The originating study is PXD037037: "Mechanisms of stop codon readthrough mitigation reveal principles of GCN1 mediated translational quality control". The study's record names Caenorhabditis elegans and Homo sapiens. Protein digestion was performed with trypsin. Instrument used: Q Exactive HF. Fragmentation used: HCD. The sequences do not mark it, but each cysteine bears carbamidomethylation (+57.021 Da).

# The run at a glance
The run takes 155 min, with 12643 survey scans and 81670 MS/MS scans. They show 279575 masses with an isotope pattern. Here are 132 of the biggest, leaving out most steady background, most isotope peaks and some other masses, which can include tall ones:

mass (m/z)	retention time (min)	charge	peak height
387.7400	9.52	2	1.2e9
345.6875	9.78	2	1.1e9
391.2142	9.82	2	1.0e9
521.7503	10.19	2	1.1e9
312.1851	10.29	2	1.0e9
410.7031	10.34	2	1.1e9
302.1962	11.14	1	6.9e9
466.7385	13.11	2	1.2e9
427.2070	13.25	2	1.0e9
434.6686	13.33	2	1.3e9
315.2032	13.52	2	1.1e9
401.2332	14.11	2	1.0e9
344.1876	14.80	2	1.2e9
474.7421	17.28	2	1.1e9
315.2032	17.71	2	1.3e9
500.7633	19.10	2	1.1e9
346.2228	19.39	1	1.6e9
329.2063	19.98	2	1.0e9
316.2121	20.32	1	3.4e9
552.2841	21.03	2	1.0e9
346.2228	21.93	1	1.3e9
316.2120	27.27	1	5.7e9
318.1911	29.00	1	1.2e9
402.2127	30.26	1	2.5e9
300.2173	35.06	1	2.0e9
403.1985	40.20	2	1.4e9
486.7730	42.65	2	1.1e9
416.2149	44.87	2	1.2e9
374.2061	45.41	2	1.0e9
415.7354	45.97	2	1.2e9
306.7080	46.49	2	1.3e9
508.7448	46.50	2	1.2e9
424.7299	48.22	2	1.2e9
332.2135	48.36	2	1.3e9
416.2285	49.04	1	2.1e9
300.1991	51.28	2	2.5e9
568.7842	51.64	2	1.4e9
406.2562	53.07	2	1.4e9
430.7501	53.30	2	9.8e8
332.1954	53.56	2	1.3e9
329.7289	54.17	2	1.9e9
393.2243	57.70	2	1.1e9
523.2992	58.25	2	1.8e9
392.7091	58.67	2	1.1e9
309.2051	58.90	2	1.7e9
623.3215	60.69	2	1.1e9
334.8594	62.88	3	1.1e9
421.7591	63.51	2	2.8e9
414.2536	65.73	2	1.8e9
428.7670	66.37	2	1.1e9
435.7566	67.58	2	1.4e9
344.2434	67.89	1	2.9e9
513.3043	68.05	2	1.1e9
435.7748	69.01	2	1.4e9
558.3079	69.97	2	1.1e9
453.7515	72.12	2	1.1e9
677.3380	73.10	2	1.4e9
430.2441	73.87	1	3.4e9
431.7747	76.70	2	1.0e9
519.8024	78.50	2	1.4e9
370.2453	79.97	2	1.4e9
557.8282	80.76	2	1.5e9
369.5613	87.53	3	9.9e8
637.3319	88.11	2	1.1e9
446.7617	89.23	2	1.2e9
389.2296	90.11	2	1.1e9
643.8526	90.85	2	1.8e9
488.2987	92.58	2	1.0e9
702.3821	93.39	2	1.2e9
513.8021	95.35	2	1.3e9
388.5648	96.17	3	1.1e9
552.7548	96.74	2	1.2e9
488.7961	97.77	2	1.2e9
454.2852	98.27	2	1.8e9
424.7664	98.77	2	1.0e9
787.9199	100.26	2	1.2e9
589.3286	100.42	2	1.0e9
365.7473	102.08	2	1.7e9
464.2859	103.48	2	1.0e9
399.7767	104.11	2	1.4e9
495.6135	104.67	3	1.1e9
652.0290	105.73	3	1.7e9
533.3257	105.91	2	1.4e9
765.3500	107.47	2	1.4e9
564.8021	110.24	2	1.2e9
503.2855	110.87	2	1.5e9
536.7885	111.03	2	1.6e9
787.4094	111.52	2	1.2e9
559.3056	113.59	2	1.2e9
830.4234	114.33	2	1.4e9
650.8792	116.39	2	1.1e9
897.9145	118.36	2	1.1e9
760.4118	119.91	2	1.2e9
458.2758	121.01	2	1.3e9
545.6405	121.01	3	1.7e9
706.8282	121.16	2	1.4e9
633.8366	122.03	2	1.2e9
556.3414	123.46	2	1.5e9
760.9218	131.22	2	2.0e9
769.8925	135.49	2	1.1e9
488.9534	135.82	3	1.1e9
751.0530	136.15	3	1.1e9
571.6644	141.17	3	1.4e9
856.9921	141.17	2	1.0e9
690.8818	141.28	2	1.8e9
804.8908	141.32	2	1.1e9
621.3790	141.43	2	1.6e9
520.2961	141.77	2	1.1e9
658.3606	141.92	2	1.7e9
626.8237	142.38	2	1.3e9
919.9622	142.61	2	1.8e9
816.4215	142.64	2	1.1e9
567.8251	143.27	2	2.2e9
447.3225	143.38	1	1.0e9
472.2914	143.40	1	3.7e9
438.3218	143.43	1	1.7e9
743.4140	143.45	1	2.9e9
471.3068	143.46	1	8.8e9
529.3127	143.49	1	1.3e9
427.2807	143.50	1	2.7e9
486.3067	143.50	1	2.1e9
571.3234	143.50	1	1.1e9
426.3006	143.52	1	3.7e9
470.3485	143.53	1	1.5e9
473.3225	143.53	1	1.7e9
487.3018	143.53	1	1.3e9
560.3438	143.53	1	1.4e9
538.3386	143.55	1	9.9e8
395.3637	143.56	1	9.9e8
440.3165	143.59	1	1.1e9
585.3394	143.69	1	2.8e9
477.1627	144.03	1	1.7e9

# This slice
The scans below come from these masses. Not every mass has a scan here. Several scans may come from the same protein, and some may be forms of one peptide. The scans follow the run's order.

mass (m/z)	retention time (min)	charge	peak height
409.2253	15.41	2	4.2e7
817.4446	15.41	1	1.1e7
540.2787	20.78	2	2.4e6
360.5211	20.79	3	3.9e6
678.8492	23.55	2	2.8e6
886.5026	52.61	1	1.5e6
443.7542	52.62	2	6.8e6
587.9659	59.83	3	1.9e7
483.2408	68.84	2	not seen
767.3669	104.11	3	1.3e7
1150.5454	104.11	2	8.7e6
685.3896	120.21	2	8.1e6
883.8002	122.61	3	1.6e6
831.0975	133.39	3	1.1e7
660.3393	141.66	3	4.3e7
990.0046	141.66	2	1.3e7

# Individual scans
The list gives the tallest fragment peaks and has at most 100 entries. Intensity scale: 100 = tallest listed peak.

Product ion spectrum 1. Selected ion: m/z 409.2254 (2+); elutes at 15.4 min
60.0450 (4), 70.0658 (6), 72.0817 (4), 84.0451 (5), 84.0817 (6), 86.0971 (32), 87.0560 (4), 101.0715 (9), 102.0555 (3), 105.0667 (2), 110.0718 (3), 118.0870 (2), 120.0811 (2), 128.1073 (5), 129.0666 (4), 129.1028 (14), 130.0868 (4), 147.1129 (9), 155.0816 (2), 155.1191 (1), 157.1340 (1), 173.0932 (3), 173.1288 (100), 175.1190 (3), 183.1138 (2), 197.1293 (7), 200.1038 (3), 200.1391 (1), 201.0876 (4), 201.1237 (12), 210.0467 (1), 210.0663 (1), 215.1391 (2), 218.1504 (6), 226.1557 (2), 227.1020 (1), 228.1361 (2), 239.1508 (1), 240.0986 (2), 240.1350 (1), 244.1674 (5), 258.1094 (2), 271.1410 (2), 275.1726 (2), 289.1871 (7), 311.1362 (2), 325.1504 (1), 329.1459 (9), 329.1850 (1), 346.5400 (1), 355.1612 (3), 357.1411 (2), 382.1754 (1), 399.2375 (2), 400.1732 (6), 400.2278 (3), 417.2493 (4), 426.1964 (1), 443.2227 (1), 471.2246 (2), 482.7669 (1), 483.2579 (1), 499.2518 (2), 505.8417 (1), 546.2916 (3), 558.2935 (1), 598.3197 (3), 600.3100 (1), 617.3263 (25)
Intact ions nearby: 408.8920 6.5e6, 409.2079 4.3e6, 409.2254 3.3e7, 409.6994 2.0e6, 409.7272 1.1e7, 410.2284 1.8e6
Assigned peaks:
m/z 147.1129: y1
m/z 218.1504: y2
m/z 289.1871: y3
m/z 417.2493: y4
m/z 546.2916: y5
m/z 617.3263: y6
m/z 201.1237: b2
m/z 129.1028: y1-H2O
m/z 130.0868: y1-NH3
m/z 200.1391: y2-H2O
m/z 399.2375: y4-H2O
m/z 183.1138: b2-H2O
m/z 60.0450: a1
m/z 173.1288: a2
m/z 244.1674: a3
m/z 173.0932: internal-AE-CO
m/z 200.1038: internal-QA
m/z 201.0876: internal-AE
m/z 240.0986: internal-EQ-H2O
m/z 258.1094: internal-EQ
m/z 271.1410: internal-QAA
m/z 311.1362: internal-AEQ-H2O
m/z 329.1459: internal-AEQ
m/z 84.0451: imm. E-H2O
m/z 84.0817: imm. K-NH3
m/z 86.0971: imm. L/I
m/z 101.0715: imm. Q
m/z 102.0555: imm. E
Candidates, best first:
  SIAEQAAK [high]
From: Probable arginine--tRNA ligase, cytoplasmic (rars-1, Q19825)

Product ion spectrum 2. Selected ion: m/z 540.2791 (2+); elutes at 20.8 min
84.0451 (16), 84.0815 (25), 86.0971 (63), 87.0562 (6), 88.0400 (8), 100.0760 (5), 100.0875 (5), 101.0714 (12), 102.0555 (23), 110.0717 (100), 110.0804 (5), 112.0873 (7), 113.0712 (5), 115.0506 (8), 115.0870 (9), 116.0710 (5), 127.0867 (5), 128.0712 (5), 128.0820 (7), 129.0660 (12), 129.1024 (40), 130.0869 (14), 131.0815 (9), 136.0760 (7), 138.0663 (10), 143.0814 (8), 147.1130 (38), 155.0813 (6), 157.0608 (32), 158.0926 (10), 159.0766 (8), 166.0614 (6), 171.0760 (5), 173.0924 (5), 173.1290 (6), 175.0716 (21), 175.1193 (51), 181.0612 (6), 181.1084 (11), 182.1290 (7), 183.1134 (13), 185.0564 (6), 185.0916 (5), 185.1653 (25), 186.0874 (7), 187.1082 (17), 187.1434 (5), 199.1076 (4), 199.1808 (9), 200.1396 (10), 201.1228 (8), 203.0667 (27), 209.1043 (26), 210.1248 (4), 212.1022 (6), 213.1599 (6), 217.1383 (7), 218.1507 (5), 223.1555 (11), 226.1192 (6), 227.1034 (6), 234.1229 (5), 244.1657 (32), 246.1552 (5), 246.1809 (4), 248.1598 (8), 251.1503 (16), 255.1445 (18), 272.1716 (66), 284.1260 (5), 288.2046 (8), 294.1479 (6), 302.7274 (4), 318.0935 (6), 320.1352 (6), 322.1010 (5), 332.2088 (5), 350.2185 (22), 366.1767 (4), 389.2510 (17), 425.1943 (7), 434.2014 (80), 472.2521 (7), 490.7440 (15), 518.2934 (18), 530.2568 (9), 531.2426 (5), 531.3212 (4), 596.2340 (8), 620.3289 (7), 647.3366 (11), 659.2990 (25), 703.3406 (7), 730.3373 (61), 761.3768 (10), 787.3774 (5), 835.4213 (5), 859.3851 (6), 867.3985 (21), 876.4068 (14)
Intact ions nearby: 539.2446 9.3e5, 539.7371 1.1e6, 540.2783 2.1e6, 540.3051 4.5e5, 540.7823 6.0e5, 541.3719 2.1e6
Assigned peaks:
m/z 175.1193: y1
m/z 272.1716: y2
m/z 530.2568: y4
m/z 659.2990: y5
m/z 730.3373: y6
m/z 867.3985: y7
m/z 434.2014: y7²⁺
m/z 490.7440: y8²⁺
m/z 213.1599: b2
m/z 350.2185: b3
m/z 158.0926: y1-NH3
m/z 255.1445: y2-NH3
m/z 425.1943: y7-H2O²⁺
m/z 332.2088: b3-H2O
m/z 185.1653: a2
m/z 181.1084: internal-HA-CO
m/z 199.1076: internal-EP-CO
m/z 209.1043: internal-HA
m/z 223.1555: internal-LH-CO
m/z 227.1034: internal-EP
m/z 251.1503: internal-LH
m/z 84.0451: imm. E-H2O
m/z 86.0971: imm. L/I
m/z 102.0555: imm. E
m/z 110.0717: imm. H
m/z 112.0873: imm. R-NH3
Candidates, best first:
  VLHAEEEPR [high]
From: Protein pid-3 (pid-3, O76616)

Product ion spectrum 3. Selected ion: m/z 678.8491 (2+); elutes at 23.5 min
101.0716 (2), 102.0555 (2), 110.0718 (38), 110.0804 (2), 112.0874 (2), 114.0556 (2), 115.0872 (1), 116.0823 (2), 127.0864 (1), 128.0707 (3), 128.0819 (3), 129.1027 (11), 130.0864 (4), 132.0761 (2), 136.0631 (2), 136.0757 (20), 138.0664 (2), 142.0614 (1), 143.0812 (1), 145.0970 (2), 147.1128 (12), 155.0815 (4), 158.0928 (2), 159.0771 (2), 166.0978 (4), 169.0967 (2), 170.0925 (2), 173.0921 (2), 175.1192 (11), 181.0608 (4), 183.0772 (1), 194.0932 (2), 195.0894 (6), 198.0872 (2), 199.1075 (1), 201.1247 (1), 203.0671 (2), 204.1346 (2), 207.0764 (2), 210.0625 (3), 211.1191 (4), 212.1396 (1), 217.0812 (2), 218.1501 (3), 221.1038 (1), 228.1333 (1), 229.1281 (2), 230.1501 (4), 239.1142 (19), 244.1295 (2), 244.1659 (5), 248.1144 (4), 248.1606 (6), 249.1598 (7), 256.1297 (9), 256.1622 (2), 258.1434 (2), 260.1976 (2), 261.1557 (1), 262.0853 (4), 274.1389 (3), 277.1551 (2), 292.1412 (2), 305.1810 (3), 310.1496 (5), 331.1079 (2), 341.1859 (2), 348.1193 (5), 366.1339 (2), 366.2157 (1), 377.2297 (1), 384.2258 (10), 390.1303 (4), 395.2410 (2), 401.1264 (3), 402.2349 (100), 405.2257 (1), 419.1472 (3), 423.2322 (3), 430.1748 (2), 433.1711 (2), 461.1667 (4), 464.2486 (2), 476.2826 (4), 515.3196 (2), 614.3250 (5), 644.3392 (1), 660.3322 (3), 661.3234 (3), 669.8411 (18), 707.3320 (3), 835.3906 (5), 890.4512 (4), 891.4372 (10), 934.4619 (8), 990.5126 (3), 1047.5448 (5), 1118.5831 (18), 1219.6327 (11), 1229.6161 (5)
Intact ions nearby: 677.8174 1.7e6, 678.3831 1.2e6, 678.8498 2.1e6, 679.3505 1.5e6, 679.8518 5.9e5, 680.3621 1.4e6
Assigned peaks:
m/z 175.1192: y1
m/z 464.2486: y4
m/z 707.3320: y6
m/z 835.3906: y7
m/z 934.4619: y8
m/z 1047.5448: y9
m/z 1118.5831: y10
m/z 1219.6327: y11
m/z 239.1142: b2
m/z 310.1496: b3
m/z 423.2322: b4
m/z 158.0928: y1-NH3
m/z 221.1038: b2-H2O
m/z 292.1412: b3-H2O
m/z 405.2257: b4-H2O
m/z 211.1191: a2
m/z 395.2410: a4
m/z 669.8411: precursor-H2O²⁺
m/z 101.0716: imm. Q
m/z 102.0555: imm. E
m/z 110.0718: imm. H
m/z 112.0874: imm. R-NH3
Candidates, best first:
  HTALVQNETSTR [high]
From: Bifunctional lysine-specific demethylase and histidyl-hydroxylase NO66 (jmjc-1, O01658)

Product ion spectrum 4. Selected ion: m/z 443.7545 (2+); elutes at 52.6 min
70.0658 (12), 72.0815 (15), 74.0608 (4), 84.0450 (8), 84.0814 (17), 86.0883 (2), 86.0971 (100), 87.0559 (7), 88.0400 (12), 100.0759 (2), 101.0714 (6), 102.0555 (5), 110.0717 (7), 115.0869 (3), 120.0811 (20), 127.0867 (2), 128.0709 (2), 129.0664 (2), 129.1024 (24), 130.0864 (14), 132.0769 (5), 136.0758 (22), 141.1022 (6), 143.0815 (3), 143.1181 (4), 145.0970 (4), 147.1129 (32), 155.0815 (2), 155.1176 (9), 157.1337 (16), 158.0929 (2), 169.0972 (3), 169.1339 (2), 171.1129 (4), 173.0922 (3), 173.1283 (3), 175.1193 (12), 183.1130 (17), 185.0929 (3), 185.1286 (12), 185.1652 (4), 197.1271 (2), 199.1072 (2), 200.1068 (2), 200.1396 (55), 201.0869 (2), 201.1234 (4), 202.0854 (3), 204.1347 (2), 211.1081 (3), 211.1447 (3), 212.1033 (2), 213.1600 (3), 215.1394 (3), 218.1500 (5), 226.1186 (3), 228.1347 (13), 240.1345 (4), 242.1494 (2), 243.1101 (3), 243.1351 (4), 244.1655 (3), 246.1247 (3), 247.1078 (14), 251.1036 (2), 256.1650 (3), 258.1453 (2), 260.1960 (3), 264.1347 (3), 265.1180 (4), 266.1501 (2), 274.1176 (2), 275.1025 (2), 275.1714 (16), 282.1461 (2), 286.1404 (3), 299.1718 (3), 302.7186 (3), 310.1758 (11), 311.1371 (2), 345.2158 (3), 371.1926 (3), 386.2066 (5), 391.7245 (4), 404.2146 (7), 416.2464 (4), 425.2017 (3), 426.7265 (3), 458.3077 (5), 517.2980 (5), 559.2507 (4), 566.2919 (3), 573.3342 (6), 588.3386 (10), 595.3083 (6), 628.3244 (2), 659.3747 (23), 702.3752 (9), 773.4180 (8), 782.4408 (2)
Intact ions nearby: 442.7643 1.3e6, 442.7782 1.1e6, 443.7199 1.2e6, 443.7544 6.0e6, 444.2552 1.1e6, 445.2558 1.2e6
Assigned peaks:
m/z 147.1129: y1
m/z 218.1500: y2
m/z 275.1714: y3
m/z 404.2146: y4
m/z 517.2980: y5
m/z 588.3386: y6
m/z 659.3747: y7
m/z 228.1347: b2
m/z 299.1718: b3
m/z 129.1024: y1-H2O
m/z 130.0864: y1-NH3
m/z 201.1234: y2-NH3
m/z 258.1453: y3-NH3
m/z 386.2066: y4-H2O
m/z 211.1081: b2-NH3
m/z 282.1461: b3-NH3
m/z 595.3083: b6-NH3
m/z 87.0559: a1
m/z 200.1396: a2
m/z 101.0714: internal-GA-CO
m/z 115.0869: internal-AA-CO
m/z 129.0664: internal-GA
m/z 143.0815: internal-AA
m/z 157.1337: internal-LA-CO
m/z 185.1286: internal-LA
m/z 215.1394: internal-LE-CO
m/z 243.1351: internal-LE
m/z 256.1650: internal-LAA
m/z 371.1926: internal-ALEG
m/z 84.0450: imm. E-H2O
m/z 84.0814: imm. K-NH3
m/z 86.0971: imm. L/I
m/z 102.0555: imm. E
Candidates, best first:
  NLAALEGAK [high]
From: a variant or close relative of Putative cystathionine gamma-lyase 2 (cth-2, P55216)

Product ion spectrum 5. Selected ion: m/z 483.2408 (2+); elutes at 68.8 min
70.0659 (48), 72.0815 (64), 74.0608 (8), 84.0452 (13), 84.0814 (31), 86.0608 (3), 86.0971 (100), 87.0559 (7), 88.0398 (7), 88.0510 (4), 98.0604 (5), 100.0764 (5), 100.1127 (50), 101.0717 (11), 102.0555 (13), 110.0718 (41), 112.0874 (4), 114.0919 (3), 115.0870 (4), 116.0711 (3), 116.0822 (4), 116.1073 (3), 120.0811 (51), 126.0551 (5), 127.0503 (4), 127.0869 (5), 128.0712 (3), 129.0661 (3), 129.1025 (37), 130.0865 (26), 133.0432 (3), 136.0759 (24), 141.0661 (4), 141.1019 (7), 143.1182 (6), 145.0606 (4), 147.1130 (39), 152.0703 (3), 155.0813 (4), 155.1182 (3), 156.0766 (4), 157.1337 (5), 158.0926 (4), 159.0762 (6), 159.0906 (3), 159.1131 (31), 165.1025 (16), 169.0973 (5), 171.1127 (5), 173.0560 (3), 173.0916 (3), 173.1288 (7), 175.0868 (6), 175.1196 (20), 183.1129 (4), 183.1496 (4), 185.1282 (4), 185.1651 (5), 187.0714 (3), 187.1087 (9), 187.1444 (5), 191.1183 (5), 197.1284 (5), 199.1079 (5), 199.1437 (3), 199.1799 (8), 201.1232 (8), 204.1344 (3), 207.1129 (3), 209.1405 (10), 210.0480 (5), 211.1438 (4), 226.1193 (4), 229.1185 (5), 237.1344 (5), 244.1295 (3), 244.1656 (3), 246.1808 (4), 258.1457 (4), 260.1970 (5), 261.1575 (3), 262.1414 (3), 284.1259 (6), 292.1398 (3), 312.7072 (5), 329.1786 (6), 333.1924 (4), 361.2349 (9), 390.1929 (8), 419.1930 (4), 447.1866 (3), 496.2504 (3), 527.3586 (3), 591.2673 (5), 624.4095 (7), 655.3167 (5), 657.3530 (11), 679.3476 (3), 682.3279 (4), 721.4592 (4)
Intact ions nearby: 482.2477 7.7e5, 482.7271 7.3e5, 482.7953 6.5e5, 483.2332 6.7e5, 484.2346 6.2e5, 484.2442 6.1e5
Assigned peaks: nothing assigned
Candidates, best first: unknown

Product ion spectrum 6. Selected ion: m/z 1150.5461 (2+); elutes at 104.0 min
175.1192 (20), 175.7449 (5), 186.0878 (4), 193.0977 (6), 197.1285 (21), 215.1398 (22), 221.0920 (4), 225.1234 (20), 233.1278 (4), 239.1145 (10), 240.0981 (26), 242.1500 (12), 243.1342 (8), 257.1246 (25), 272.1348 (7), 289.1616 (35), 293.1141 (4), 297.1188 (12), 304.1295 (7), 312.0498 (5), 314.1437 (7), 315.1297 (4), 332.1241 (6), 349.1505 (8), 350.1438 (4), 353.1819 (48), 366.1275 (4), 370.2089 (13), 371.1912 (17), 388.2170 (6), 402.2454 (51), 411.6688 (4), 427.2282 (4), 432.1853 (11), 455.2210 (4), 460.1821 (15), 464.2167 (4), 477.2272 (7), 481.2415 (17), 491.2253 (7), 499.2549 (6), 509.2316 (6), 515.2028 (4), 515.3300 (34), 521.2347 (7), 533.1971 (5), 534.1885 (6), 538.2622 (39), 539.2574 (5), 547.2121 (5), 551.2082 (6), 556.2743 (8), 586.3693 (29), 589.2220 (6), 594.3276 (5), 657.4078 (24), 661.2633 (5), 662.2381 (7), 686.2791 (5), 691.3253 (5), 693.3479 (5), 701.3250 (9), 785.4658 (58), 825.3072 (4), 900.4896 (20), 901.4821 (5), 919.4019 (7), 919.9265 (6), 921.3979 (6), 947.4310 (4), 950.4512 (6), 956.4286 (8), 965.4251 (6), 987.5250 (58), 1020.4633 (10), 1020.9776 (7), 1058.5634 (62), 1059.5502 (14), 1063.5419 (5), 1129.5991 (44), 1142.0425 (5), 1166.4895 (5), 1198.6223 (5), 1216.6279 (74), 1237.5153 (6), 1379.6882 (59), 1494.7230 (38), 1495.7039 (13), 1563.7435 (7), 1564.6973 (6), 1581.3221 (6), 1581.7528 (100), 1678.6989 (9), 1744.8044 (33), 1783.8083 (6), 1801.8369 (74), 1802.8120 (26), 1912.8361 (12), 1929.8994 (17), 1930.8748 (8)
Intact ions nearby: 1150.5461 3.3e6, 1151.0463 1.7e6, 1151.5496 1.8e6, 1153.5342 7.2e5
Assigned peaks:
m/z 175.1192: y1
m/z 289.1616: y2
m/z 402.2454: y3
m/z 515.3300: y4
m/z 586.3693: y5
m/z 657.4078: y6
m/z 785.4658: y7
m/z 900.4896: y8
m/z 987.5250: y9
m/z 1058.5634: y10
m/z 1129.5991: y11
m/z 1216.6279: y12
m/z 1379.6882: y13
m/z 1494.7230: y14
m/z 1581.7528: y15
m/z 1744.8044: y16
m/z 1801.8369: y17
m/z 1929.8994: y18
m/z 243.1342: b2
m/z 371.1912: b3
m/z 499.2549: b4
m/z 556.2743: b5
m/z 921.3979: b8
m/z 272.1348: y2-NH3
m/z 1198.6223: y12-H2O
m/z 1563.7435: y15-H2O
m/z 1783.8083: y17-H2O
m/z 1020.9776: y19-NH3²⁺
m/z 225.1234: b2-H2O
m/z 353.1819: b3-H2O
m/z 481.2415: b4-H2O
m/z 538.2622: b5-H2O
m/z 701.3250: b6-H2O
m/z 215.1398: a2
m/z 1142.0425: precursor-NH3²⁺
m/z 186.0878: internal-QG
m/z 193.0977: internal-GY-CO
m/z 221.0920: internal-GY
m/z 242.1500: internal-LQ
m/z 257.1246: internal-QQ
m/z 314.1437: internal-QQG
m/z 315.1297: internal-DQA
m/z 349.1505: internal-QGY
m/z 366.1275: internal-YSD
m/z 370.2089: internal-LQQ
m/z 427.2282: internal-LQQG
Candidates, best first:
  ELQQGYSDYSAASDQAALLNR [high]
From: Probable arginine--tRNA ligase, cytoplasmic (rars-1, Q19825)

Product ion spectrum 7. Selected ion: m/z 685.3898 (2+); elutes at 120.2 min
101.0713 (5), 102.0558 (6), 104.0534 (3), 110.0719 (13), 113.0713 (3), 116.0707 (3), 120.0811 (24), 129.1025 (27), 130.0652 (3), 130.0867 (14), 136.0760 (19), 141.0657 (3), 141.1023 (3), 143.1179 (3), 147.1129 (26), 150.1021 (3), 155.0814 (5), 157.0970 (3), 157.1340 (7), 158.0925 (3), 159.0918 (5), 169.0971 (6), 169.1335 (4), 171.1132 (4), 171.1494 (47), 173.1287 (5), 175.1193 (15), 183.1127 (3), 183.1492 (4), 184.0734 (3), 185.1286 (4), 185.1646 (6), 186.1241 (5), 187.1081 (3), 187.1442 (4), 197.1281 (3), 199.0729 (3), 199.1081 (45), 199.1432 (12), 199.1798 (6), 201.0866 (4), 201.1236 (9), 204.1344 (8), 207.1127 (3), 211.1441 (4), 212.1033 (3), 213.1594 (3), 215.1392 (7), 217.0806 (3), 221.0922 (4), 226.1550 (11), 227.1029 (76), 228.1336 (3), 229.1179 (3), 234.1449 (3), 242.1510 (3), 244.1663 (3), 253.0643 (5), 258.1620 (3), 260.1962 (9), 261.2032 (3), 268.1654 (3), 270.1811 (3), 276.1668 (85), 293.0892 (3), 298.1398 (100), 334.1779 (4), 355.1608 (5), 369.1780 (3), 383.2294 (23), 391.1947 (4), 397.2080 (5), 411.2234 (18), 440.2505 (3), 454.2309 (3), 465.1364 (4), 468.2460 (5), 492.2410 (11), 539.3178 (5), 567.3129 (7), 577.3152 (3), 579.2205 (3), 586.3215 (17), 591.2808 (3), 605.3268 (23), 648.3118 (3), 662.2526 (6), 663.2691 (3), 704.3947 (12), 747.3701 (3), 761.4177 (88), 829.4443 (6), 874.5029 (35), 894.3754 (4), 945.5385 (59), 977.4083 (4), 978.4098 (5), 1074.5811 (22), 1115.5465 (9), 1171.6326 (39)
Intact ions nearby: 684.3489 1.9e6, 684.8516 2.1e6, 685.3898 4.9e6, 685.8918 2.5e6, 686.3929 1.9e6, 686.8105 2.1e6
Assigned peaks:
m/z 175.1193: y1
m/z 276.1668: y2
m/z 391.1947: y3
m/z 492.2410: y4
m/z 605.3268: y5
m/z 704.3947: y6
m/z 761.4177: y7
m/z 874.5029: y8
m/z 945.5385: y9
m/z 1074.5811: y10
m/z 1171.6326: y11
m/z 586.3215: y11²⁺
m/z 199.1432: b2
m/z 158.0925: y1-NH3
m/z 577.3152: y11-H2O²⁺
m/z 171.1494: a2
m/z 129.1025: internal-GV-CO
m/z 143.1179: internal-IG-CO
m/z 157.0970: internal-GV
m/z 157.1340: internal-AI-CO
m/z 169.1335: internal-VP-CO
m/z 171.1132: internal-IG
m/z 185.1286: internal-AI
m/z 185.1646: internal-VL-CO
m/z 187.1442: internal-LT-CO
m/z 197.1281: internal-VP
m/z 199.0729: internal-TD-H2O
m/z 199.1081: internal-PE-CO
m/z 201.0866: internal-EA
m/z 213.1594: internal-VL
m/z 215.1392: internal-LT
m/z 217.0806: internal-TD
m/z 227.1029: internal-PE
m/z 242.1510: internal-AIG
m/z 270.1811: internal-IGV
m/z 298.1398: internal-PEA
m/z 397.2080: internal-VPEA
m/z 411.2234: internal-PEAI
m/z 468.2460: internal-PEAIG
m/z 567.3129: internal-PEAIGV
m/z 102.0558: imm. E
Candidates, best first:
  VVPEAIGVLTDTR [high]
From: Bifunctional lysine-specific demethylase and histidyl-hydroxylase NO66 (jmjc-1, O01658)

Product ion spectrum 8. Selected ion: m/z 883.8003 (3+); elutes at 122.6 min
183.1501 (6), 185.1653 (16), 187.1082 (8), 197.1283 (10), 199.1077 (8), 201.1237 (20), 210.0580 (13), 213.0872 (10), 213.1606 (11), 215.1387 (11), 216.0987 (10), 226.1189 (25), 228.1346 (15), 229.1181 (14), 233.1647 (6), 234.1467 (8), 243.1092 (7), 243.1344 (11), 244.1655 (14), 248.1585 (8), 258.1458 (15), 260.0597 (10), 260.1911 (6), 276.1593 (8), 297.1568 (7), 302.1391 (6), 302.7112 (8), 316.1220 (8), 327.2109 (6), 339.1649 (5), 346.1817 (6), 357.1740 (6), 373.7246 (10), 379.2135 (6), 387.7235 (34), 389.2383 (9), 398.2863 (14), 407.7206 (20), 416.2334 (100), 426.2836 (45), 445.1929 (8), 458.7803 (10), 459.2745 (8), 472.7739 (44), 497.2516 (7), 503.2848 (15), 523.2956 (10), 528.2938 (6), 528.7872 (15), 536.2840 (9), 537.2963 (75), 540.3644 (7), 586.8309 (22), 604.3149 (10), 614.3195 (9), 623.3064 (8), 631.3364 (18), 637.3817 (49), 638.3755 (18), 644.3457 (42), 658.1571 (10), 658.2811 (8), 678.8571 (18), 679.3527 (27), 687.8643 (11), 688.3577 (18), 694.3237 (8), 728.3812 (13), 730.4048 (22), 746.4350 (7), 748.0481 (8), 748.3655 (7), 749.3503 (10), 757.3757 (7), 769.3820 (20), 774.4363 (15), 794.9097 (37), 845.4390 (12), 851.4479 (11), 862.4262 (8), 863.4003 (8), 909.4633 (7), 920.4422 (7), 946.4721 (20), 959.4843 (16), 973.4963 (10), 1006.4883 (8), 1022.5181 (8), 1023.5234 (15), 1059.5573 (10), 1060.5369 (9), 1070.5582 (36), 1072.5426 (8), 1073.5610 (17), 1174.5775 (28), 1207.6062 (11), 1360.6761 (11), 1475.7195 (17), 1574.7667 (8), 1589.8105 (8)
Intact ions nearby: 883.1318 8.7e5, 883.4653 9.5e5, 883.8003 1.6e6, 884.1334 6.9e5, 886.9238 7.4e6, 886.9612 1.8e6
Assigned peaks:
m/z 276.1593: y2
m/z 389.2383: y3
m/z 503.2848: y4
m/z 631.3364: y5
m/z 730.4048: y6
m/z 845.4390: y7
m/z 946.4721: y8
m/z 1059.5573: y9
m/z 1174.5775: y10
m/z 1360.6761: y12
m/z 1475.7195: y13
m/z 1574.7667: y14
m/z 327.2109: b3
m/z 426.2836: b4
m/z 637.3817: b6
m/z 774.4363: b7
m/z 387.7235: b7²⁺
m/z 416.2334: b8²⁺
m/z 472.7739: b9²⁺
m/z 537.2963: b10²⁺
m/z 586.8309: b11²⁺
m/z 644.3457: b12²⁺
m/z 687.8643: b13²⁺
m/z 794.9097: b15²⁺
m/z 851.4479: b16²⁺
m/z 959.4843: b18²⁺
m/z 258.1458: y2-H2O
m/z 614.3195: y5-NH3
m/z 379.2135: b7-NH3²⁺
m/z 407.7206: b8-NH3²⁺
m/z 528.2938: b10-H2O²⁺
m/z 528.7872: b10-NH3²⁺
m/z 678.8571: b13-H2O²⁺
m/z 679.3527: b13-NH3²⁺
m/z 728.3812: b14-H2O²⁺
m/z 398.2863: a4
m/z 187.1082: internal-SV
m/z 197.1283: internal-VP
m/z 201.1237: internal-EV-CO
m/z 215.1387: internal-LT
m/z 228.1346: internal-VQ
m/z 229.1181: internal-EV
m/z 243.1092: internal-QN
m/z 243.1344: internal-LE
m/z 339.1649: internal-NLE-H2O
m/z 357.1740: internal-NLE
m/z 445.1929: internal-DLTD
Candidates, best first:
  RVAVPNHGLEVDSVDLTDVQNLEK at M+2 [high]
From: Putative cystathionine gamma-lyase 2 (cth-2, P55216)

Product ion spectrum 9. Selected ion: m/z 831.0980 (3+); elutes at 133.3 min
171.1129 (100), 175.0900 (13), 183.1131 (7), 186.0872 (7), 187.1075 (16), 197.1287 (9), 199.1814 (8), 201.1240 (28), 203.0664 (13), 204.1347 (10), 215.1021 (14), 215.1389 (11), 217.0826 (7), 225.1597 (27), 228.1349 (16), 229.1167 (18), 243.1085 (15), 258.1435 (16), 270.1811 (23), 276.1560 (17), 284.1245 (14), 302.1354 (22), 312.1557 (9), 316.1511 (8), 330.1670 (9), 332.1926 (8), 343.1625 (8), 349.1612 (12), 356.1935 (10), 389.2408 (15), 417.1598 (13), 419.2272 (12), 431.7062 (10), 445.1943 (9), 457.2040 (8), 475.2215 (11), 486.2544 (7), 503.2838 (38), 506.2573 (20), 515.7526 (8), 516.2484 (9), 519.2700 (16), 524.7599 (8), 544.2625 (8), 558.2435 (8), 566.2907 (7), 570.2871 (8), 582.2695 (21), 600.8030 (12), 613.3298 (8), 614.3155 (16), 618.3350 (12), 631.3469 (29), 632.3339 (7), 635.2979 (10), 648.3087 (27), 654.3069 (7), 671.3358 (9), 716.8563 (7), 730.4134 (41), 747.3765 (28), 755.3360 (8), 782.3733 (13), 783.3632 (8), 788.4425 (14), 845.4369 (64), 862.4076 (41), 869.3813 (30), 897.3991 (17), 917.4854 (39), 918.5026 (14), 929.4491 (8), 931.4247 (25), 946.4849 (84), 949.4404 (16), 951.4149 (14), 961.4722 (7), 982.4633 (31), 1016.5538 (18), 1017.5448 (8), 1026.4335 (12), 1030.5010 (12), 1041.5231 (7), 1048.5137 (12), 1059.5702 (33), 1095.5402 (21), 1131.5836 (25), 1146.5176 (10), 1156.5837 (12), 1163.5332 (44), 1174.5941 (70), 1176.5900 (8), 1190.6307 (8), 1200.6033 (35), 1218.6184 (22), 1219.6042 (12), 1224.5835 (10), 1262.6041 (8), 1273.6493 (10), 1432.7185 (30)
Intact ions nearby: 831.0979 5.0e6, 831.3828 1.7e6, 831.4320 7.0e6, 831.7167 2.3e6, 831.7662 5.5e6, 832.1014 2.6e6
Assigned peaks:
m/z 276.1560: y2
m/z 389.2408: y3
m/z 503.2838: y4
m/z 631.3469: y5
m/z 730.4134: y6
m/z 845.4369: y7
m/z 946.4849: y8
m/z 1059.5702: y9
m/z 1174.5941: y10
m/z 1273.6493: y11
m/z 171.1129: b2
m/z 270.1811: b3
m/z 618.3350: b6
m/z 788.4425: b8
m/z 917.4854: b9
m/z 1016.5538: b10
m/z 1131.5836: b11
m/z 566.2907: b11²⁺
m/z 1218.6184: b12
m/z 1432.7185: b14
m/z 716.8563: b14²⁺
m/z 258.1435: y2-H2O
m/z 486.2544: y4-NH3
m/z 613.3298: y5-H2O
m/z 614.3155: y5-NH3
m/z 929.4491: y8-NH3
m/z 1156.5837: y10-H2O
m/z 1200.6033: b12-H2O
m/z 600.8030: b12-H2O²⁺
m/z 187.1075: internal-SV
m/z 197.1287: internal-VP
m/z 201.1240: internal-EV-CO
m/z 203.0664: internal-DS
m/z 215.1021: internal-VD
m/z 215.1389: internal-LT
m/z 217.0826: internal-TD
m/z 228.1349: internal-VQ
m/z 229.1167: internal-EV
m/z 243.1085: internal-QN
m/z 284.1245: internal-VDS-H2O
m/z 302.1354: internal-VDS
m/z 312.1557: internal-DLT-H2O
m/z 316.1511: internal-TDV
m/z 330.1670: internal-DLT
m/z 343.1625: internal-DVQ
m/z 349.1612: internal-PNH
m/z 356.1935: internal-QNL
m/z 417.1598: internal-DSVD
m/z 445.1943: internal-DLTD
m/z 457.2040: internal-DVQN
m/z 519.2700: internal-PNHGL
m/z 648.3087: internal-PNHGLE
Candidates, best first:
  VAVPNHGLEVDSVDLTDVQNLEK [high]
From: Putative cystathionine gamma-lyase 2 (cth-2, P55216)

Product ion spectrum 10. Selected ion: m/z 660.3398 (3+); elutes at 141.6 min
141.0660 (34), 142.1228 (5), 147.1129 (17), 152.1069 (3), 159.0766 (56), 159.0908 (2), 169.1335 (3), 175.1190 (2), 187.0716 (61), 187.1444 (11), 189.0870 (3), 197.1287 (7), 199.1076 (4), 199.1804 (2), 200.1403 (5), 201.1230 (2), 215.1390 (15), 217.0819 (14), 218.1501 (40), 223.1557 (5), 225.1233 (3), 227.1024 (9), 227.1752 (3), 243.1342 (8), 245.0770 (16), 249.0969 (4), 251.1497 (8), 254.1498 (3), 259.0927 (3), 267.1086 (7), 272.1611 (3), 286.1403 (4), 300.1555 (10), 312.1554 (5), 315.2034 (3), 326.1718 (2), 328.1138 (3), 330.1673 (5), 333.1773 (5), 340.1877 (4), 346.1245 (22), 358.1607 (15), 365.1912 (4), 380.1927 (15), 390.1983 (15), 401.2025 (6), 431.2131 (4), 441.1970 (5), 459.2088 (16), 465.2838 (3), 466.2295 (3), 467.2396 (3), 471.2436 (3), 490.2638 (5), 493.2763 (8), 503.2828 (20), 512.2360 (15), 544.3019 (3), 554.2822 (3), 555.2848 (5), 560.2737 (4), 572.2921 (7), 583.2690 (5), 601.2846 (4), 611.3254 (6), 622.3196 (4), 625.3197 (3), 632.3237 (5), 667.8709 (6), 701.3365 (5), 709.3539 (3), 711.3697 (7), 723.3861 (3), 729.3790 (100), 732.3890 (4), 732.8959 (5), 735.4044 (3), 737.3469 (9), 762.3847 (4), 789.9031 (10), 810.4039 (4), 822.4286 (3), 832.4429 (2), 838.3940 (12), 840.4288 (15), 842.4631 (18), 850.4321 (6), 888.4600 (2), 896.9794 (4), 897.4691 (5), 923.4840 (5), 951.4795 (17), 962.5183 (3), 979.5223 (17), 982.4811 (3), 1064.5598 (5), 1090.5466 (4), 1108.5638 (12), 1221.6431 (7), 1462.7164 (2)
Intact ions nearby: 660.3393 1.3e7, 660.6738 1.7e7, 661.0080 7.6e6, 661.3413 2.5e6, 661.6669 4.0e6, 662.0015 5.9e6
Assigned peaks:
m/z 147.1129: y1
m/z 218.1501: y2
m/z 333.1773: y3
m/z 390.1983: y4
m/z 503.2828: y5
m/z 632.3237: y6
m/z 729.3790: y7
m/z 365.1912: y7²⁺
m/z 842.4631: y8
m/z 979.5223: y9
m/z 490.2638: y9²⁺
m/z 1108.5638: y10
m/z 1221.6431: y11
m/z 611.3254: y11²⁺
m/z 667.8709: y12²⁺
m/z 732.3890: y13²⁺
m/z 789.9031: y14²⁺
m/z 840.4288: y15²⁺
m/z 187.0716: b2
m/z 300.1555: b3
m/z 401.2025: b4
m/z 200.1403: y2-H2O
m/z 201.1230: y2-NH3
m/z 711.3697: y7-H2O
m/z 1090.5466: y10-H2O
m/z 723.3861: y13-H2O²⁺
m/z 888.4600: y16-NH3²⁺
m/z 982.4811: b9-H2O
m/z 560.2737: b10-H2O²⁺
m/z 159.0766: a2
m/z 272.1611: a3
m/z 187.1444: internal-LT-CO
m/z 189.0870: internal-TD-CO
m/z 197.1287: internal-LT-H2O
m/z 199.1076: internal-PE-CO
m/z 199.1804: internal-LL-CO
m/z 215.1390: internal-LT
m/z 217.0819: internal-TD
m/z 223.1557: internal-HI-CO
m/z 225.1233: internal-EL-H2O
m/z 227.1024: internal-PE
m/z 227.1752: internal-LL
m/z 243.1342: internal-EL
m/z 245.0770: internal-DE
m/z 249.0969: internal-EH-H2O
m/z 251.1497: internal-HI
m/z 267.1086: internal-EH
m/z 286.1403: internal-LGD
m/z 312.1554: internal-LTD-H2O
m/z 328.1138: internal-TDE-H2O
m/z 330.1673: internal-LTD
m/z 340.1877: internal-IPE
m/z 346.1245: internal-TDE
m/z 358.1607: internal-DEL
m/z 380.1927: internal-LEH
m/z 459.2088: internal-ELTD
m/z 471.2436: internal-DELL
m/z 493.2763: internal-LLEH
m/z 512.2360: internal-PELGD
m/z 583.2690: internal-PELGDA
m/z 732.8959: y13²⁺+i
Candidates, best first:
  GELTDELLEHIPELGDAK [high]
From: Probable arginine--tRNA ligase, cytoplasmic (rars-1, Q19825)

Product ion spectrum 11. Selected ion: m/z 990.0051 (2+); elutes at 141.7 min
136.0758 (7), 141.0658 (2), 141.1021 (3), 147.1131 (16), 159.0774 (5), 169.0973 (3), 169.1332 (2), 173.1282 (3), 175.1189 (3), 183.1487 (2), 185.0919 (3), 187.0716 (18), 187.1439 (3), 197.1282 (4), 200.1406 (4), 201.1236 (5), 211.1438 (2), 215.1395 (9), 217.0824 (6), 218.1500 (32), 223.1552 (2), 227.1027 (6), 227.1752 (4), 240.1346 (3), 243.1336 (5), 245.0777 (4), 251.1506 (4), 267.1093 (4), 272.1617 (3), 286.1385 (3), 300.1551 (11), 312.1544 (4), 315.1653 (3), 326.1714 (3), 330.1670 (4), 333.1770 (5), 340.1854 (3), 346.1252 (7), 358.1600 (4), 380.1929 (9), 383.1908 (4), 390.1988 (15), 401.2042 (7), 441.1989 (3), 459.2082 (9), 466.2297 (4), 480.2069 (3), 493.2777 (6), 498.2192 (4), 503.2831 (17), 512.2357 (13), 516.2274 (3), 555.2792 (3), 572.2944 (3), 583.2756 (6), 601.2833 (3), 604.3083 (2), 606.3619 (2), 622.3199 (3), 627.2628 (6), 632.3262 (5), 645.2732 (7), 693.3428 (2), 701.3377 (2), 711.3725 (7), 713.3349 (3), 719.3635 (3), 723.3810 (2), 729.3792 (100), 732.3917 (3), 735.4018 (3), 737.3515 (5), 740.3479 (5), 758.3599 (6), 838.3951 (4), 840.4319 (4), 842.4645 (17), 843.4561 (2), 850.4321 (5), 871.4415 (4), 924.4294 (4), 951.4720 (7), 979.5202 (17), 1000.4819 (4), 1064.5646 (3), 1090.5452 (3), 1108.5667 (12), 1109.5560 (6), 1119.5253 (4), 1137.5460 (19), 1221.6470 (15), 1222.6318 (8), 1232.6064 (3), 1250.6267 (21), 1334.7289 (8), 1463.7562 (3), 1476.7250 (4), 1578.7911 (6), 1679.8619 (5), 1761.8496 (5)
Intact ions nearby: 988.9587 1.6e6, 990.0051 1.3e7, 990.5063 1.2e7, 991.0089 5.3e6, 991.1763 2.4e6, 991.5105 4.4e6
The same neutral mass as scan 10, at another charge and at about the same time. Recurring here: scan 10's y6, y7, y8, y9, y10, y11, y13²⁺ and y15²⁺.
Assigned peaks:
m/z 147.1131: y1
m/z 218.1500: y2
m/z 333.1770: y3
m/z 390.1988: y4
m/z 503.2831: y5
m/z 632.3262: y6
m/z 729.3792: y7
m/z 842.4645: y8
m/z 979.5202: y9
m/z 1108.5667: y10
m/z 1221.6470: y11
m/z 1334.7289: y12
m/z 732.3917: y13²⁺
m/z 1578.7911: y14
m/z 1679.8619: y15
m/z 840.4319: y15²⁺
m/z 187.0716: b2
m/z 300.1551: b3
m/z 401.2042: b4
m/z 516.2274: b5
m/z 645.2732: b6
m/z 758.3599: b7
m/z 871.4415: b8
m/z 1000.4819: b9
m/z 1137.5460: b10
m/z 1250.6267: b11
m/z 1476.7250: b13
m/z 1761.8496: b16
m/z 200.1406: y2-H2O
m/z 201.1236: y2-NH3
m/z 315.1653: y3-H2O
m/z 711.3725: y7-H2O
m/z 1090.5452: y10-H2O
m/z 723.3810: y13-H2O²⁺
m/z 383.1908: b4-H2O
m/z 498.2192: b5-H2O
m/z 627.2628: b6-H2O
m/z 740.3479: b7-H2O
m/z 1119.5253: b10-H2O
m/z 1232.6064: b11-H2O
m/z 159.0774: a2
m/z 272.1617: a3
m/z 1109.5560: a10
m/z 1222.6318: a11
m/z 183.1487: internal-IP-CO
m/z 187.1439: internal-LT-CO
m/z 197.1282: internal-LT-H2O
m/z 211.1438: internal-IP
m/z 215.1395: internal-LT
m/z 217.0824: internal-TD
m/z 223.1552: internal-HI-CO
m/z 227.1027: internal-PE
m/z 227.1752: internal-LL
m/z 243.1336: internal-EL
m/z 245.0777: internal-DE
m/z 251.1506: internal-HI
m/z 267.1093: internal-EH
m/z 286.1385: internal-LGD
m/z 312.1544: internal-LTD-H2O
m/z 330.1670: internal-LTD
m/z 340.1854: internal-IPE
m/z 346.1252: internal-TDE
m/z 358.1600: internal-DEL
m/z 380.1929: internal-LEH
m/z 459.2082: internal-ELTD
m/z 493.2777: internal-LLEH
m/z 512.2357: internal-PELGD
m/z 583.2756: internal-PELGDA
Candidates, best first:
  GELTDELLEHIPELGDAK [high]
From: Probable arginine--tRNA ligase, cytoplasmic (rars-1, Q19825)

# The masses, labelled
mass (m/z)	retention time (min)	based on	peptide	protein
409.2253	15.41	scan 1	SIAEQAAK	rars-1
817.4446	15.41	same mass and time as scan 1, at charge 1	SIAEQAAK	rars-1
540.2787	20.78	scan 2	VLHAEEEPR	pid-3
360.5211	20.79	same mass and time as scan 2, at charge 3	VLHAEEEPR	pid-3
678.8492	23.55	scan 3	HTALVQNETSTR	jmjc-1
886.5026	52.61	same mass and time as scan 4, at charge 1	NLAALEGAK	a variant or close relative of cth-2
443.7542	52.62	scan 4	NLAALEGAK	a variant or close relative of cth-2
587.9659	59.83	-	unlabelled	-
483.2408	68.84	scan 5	unlabelled	-
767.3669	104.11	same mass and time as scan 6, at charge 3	ELQQGYSDYSAASDQAALLNR	rars-1
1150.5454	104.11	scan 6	ELQQGYSDYSAASDQAALLNR	rars-1
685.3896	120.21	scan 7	VVPEAIGVLTDTR	jmjc-1
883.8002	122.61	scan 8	RVAVPNHGLEVDSVDLTDVQNLEK at M+2	cth-2
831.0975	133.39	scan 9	VAVPNHGLEVDSVDLTDVQNLEK	cth-2
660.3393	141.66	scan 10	GELTDELLEHIPELGDAK	rars-1
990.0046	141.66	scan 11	GELTDELLEHIPELGDAK	rars-1

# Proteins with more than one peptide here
- Scans 1, 6, 10 and 11: 3 peptides of Probable arginine--tRNA ligase, cytoplasmic (rars-1, Q19825). These scans cover residues 6-26, 34-51 and 67-74 of its 713 residues.
- Scans 3 and 7: 2 peptides of Bifunctional lysine-specific demethylase and histidyl-hydroxylase NO66 (jmjc-1, O01658). These scans cover residues 121-132 and 539-551 of its 748 residues.
- Scans 4, 8 and 9: 3 peptides of Putative cystathionine gamma-lyase 2 (cth-2, P55216) or of its close relatives.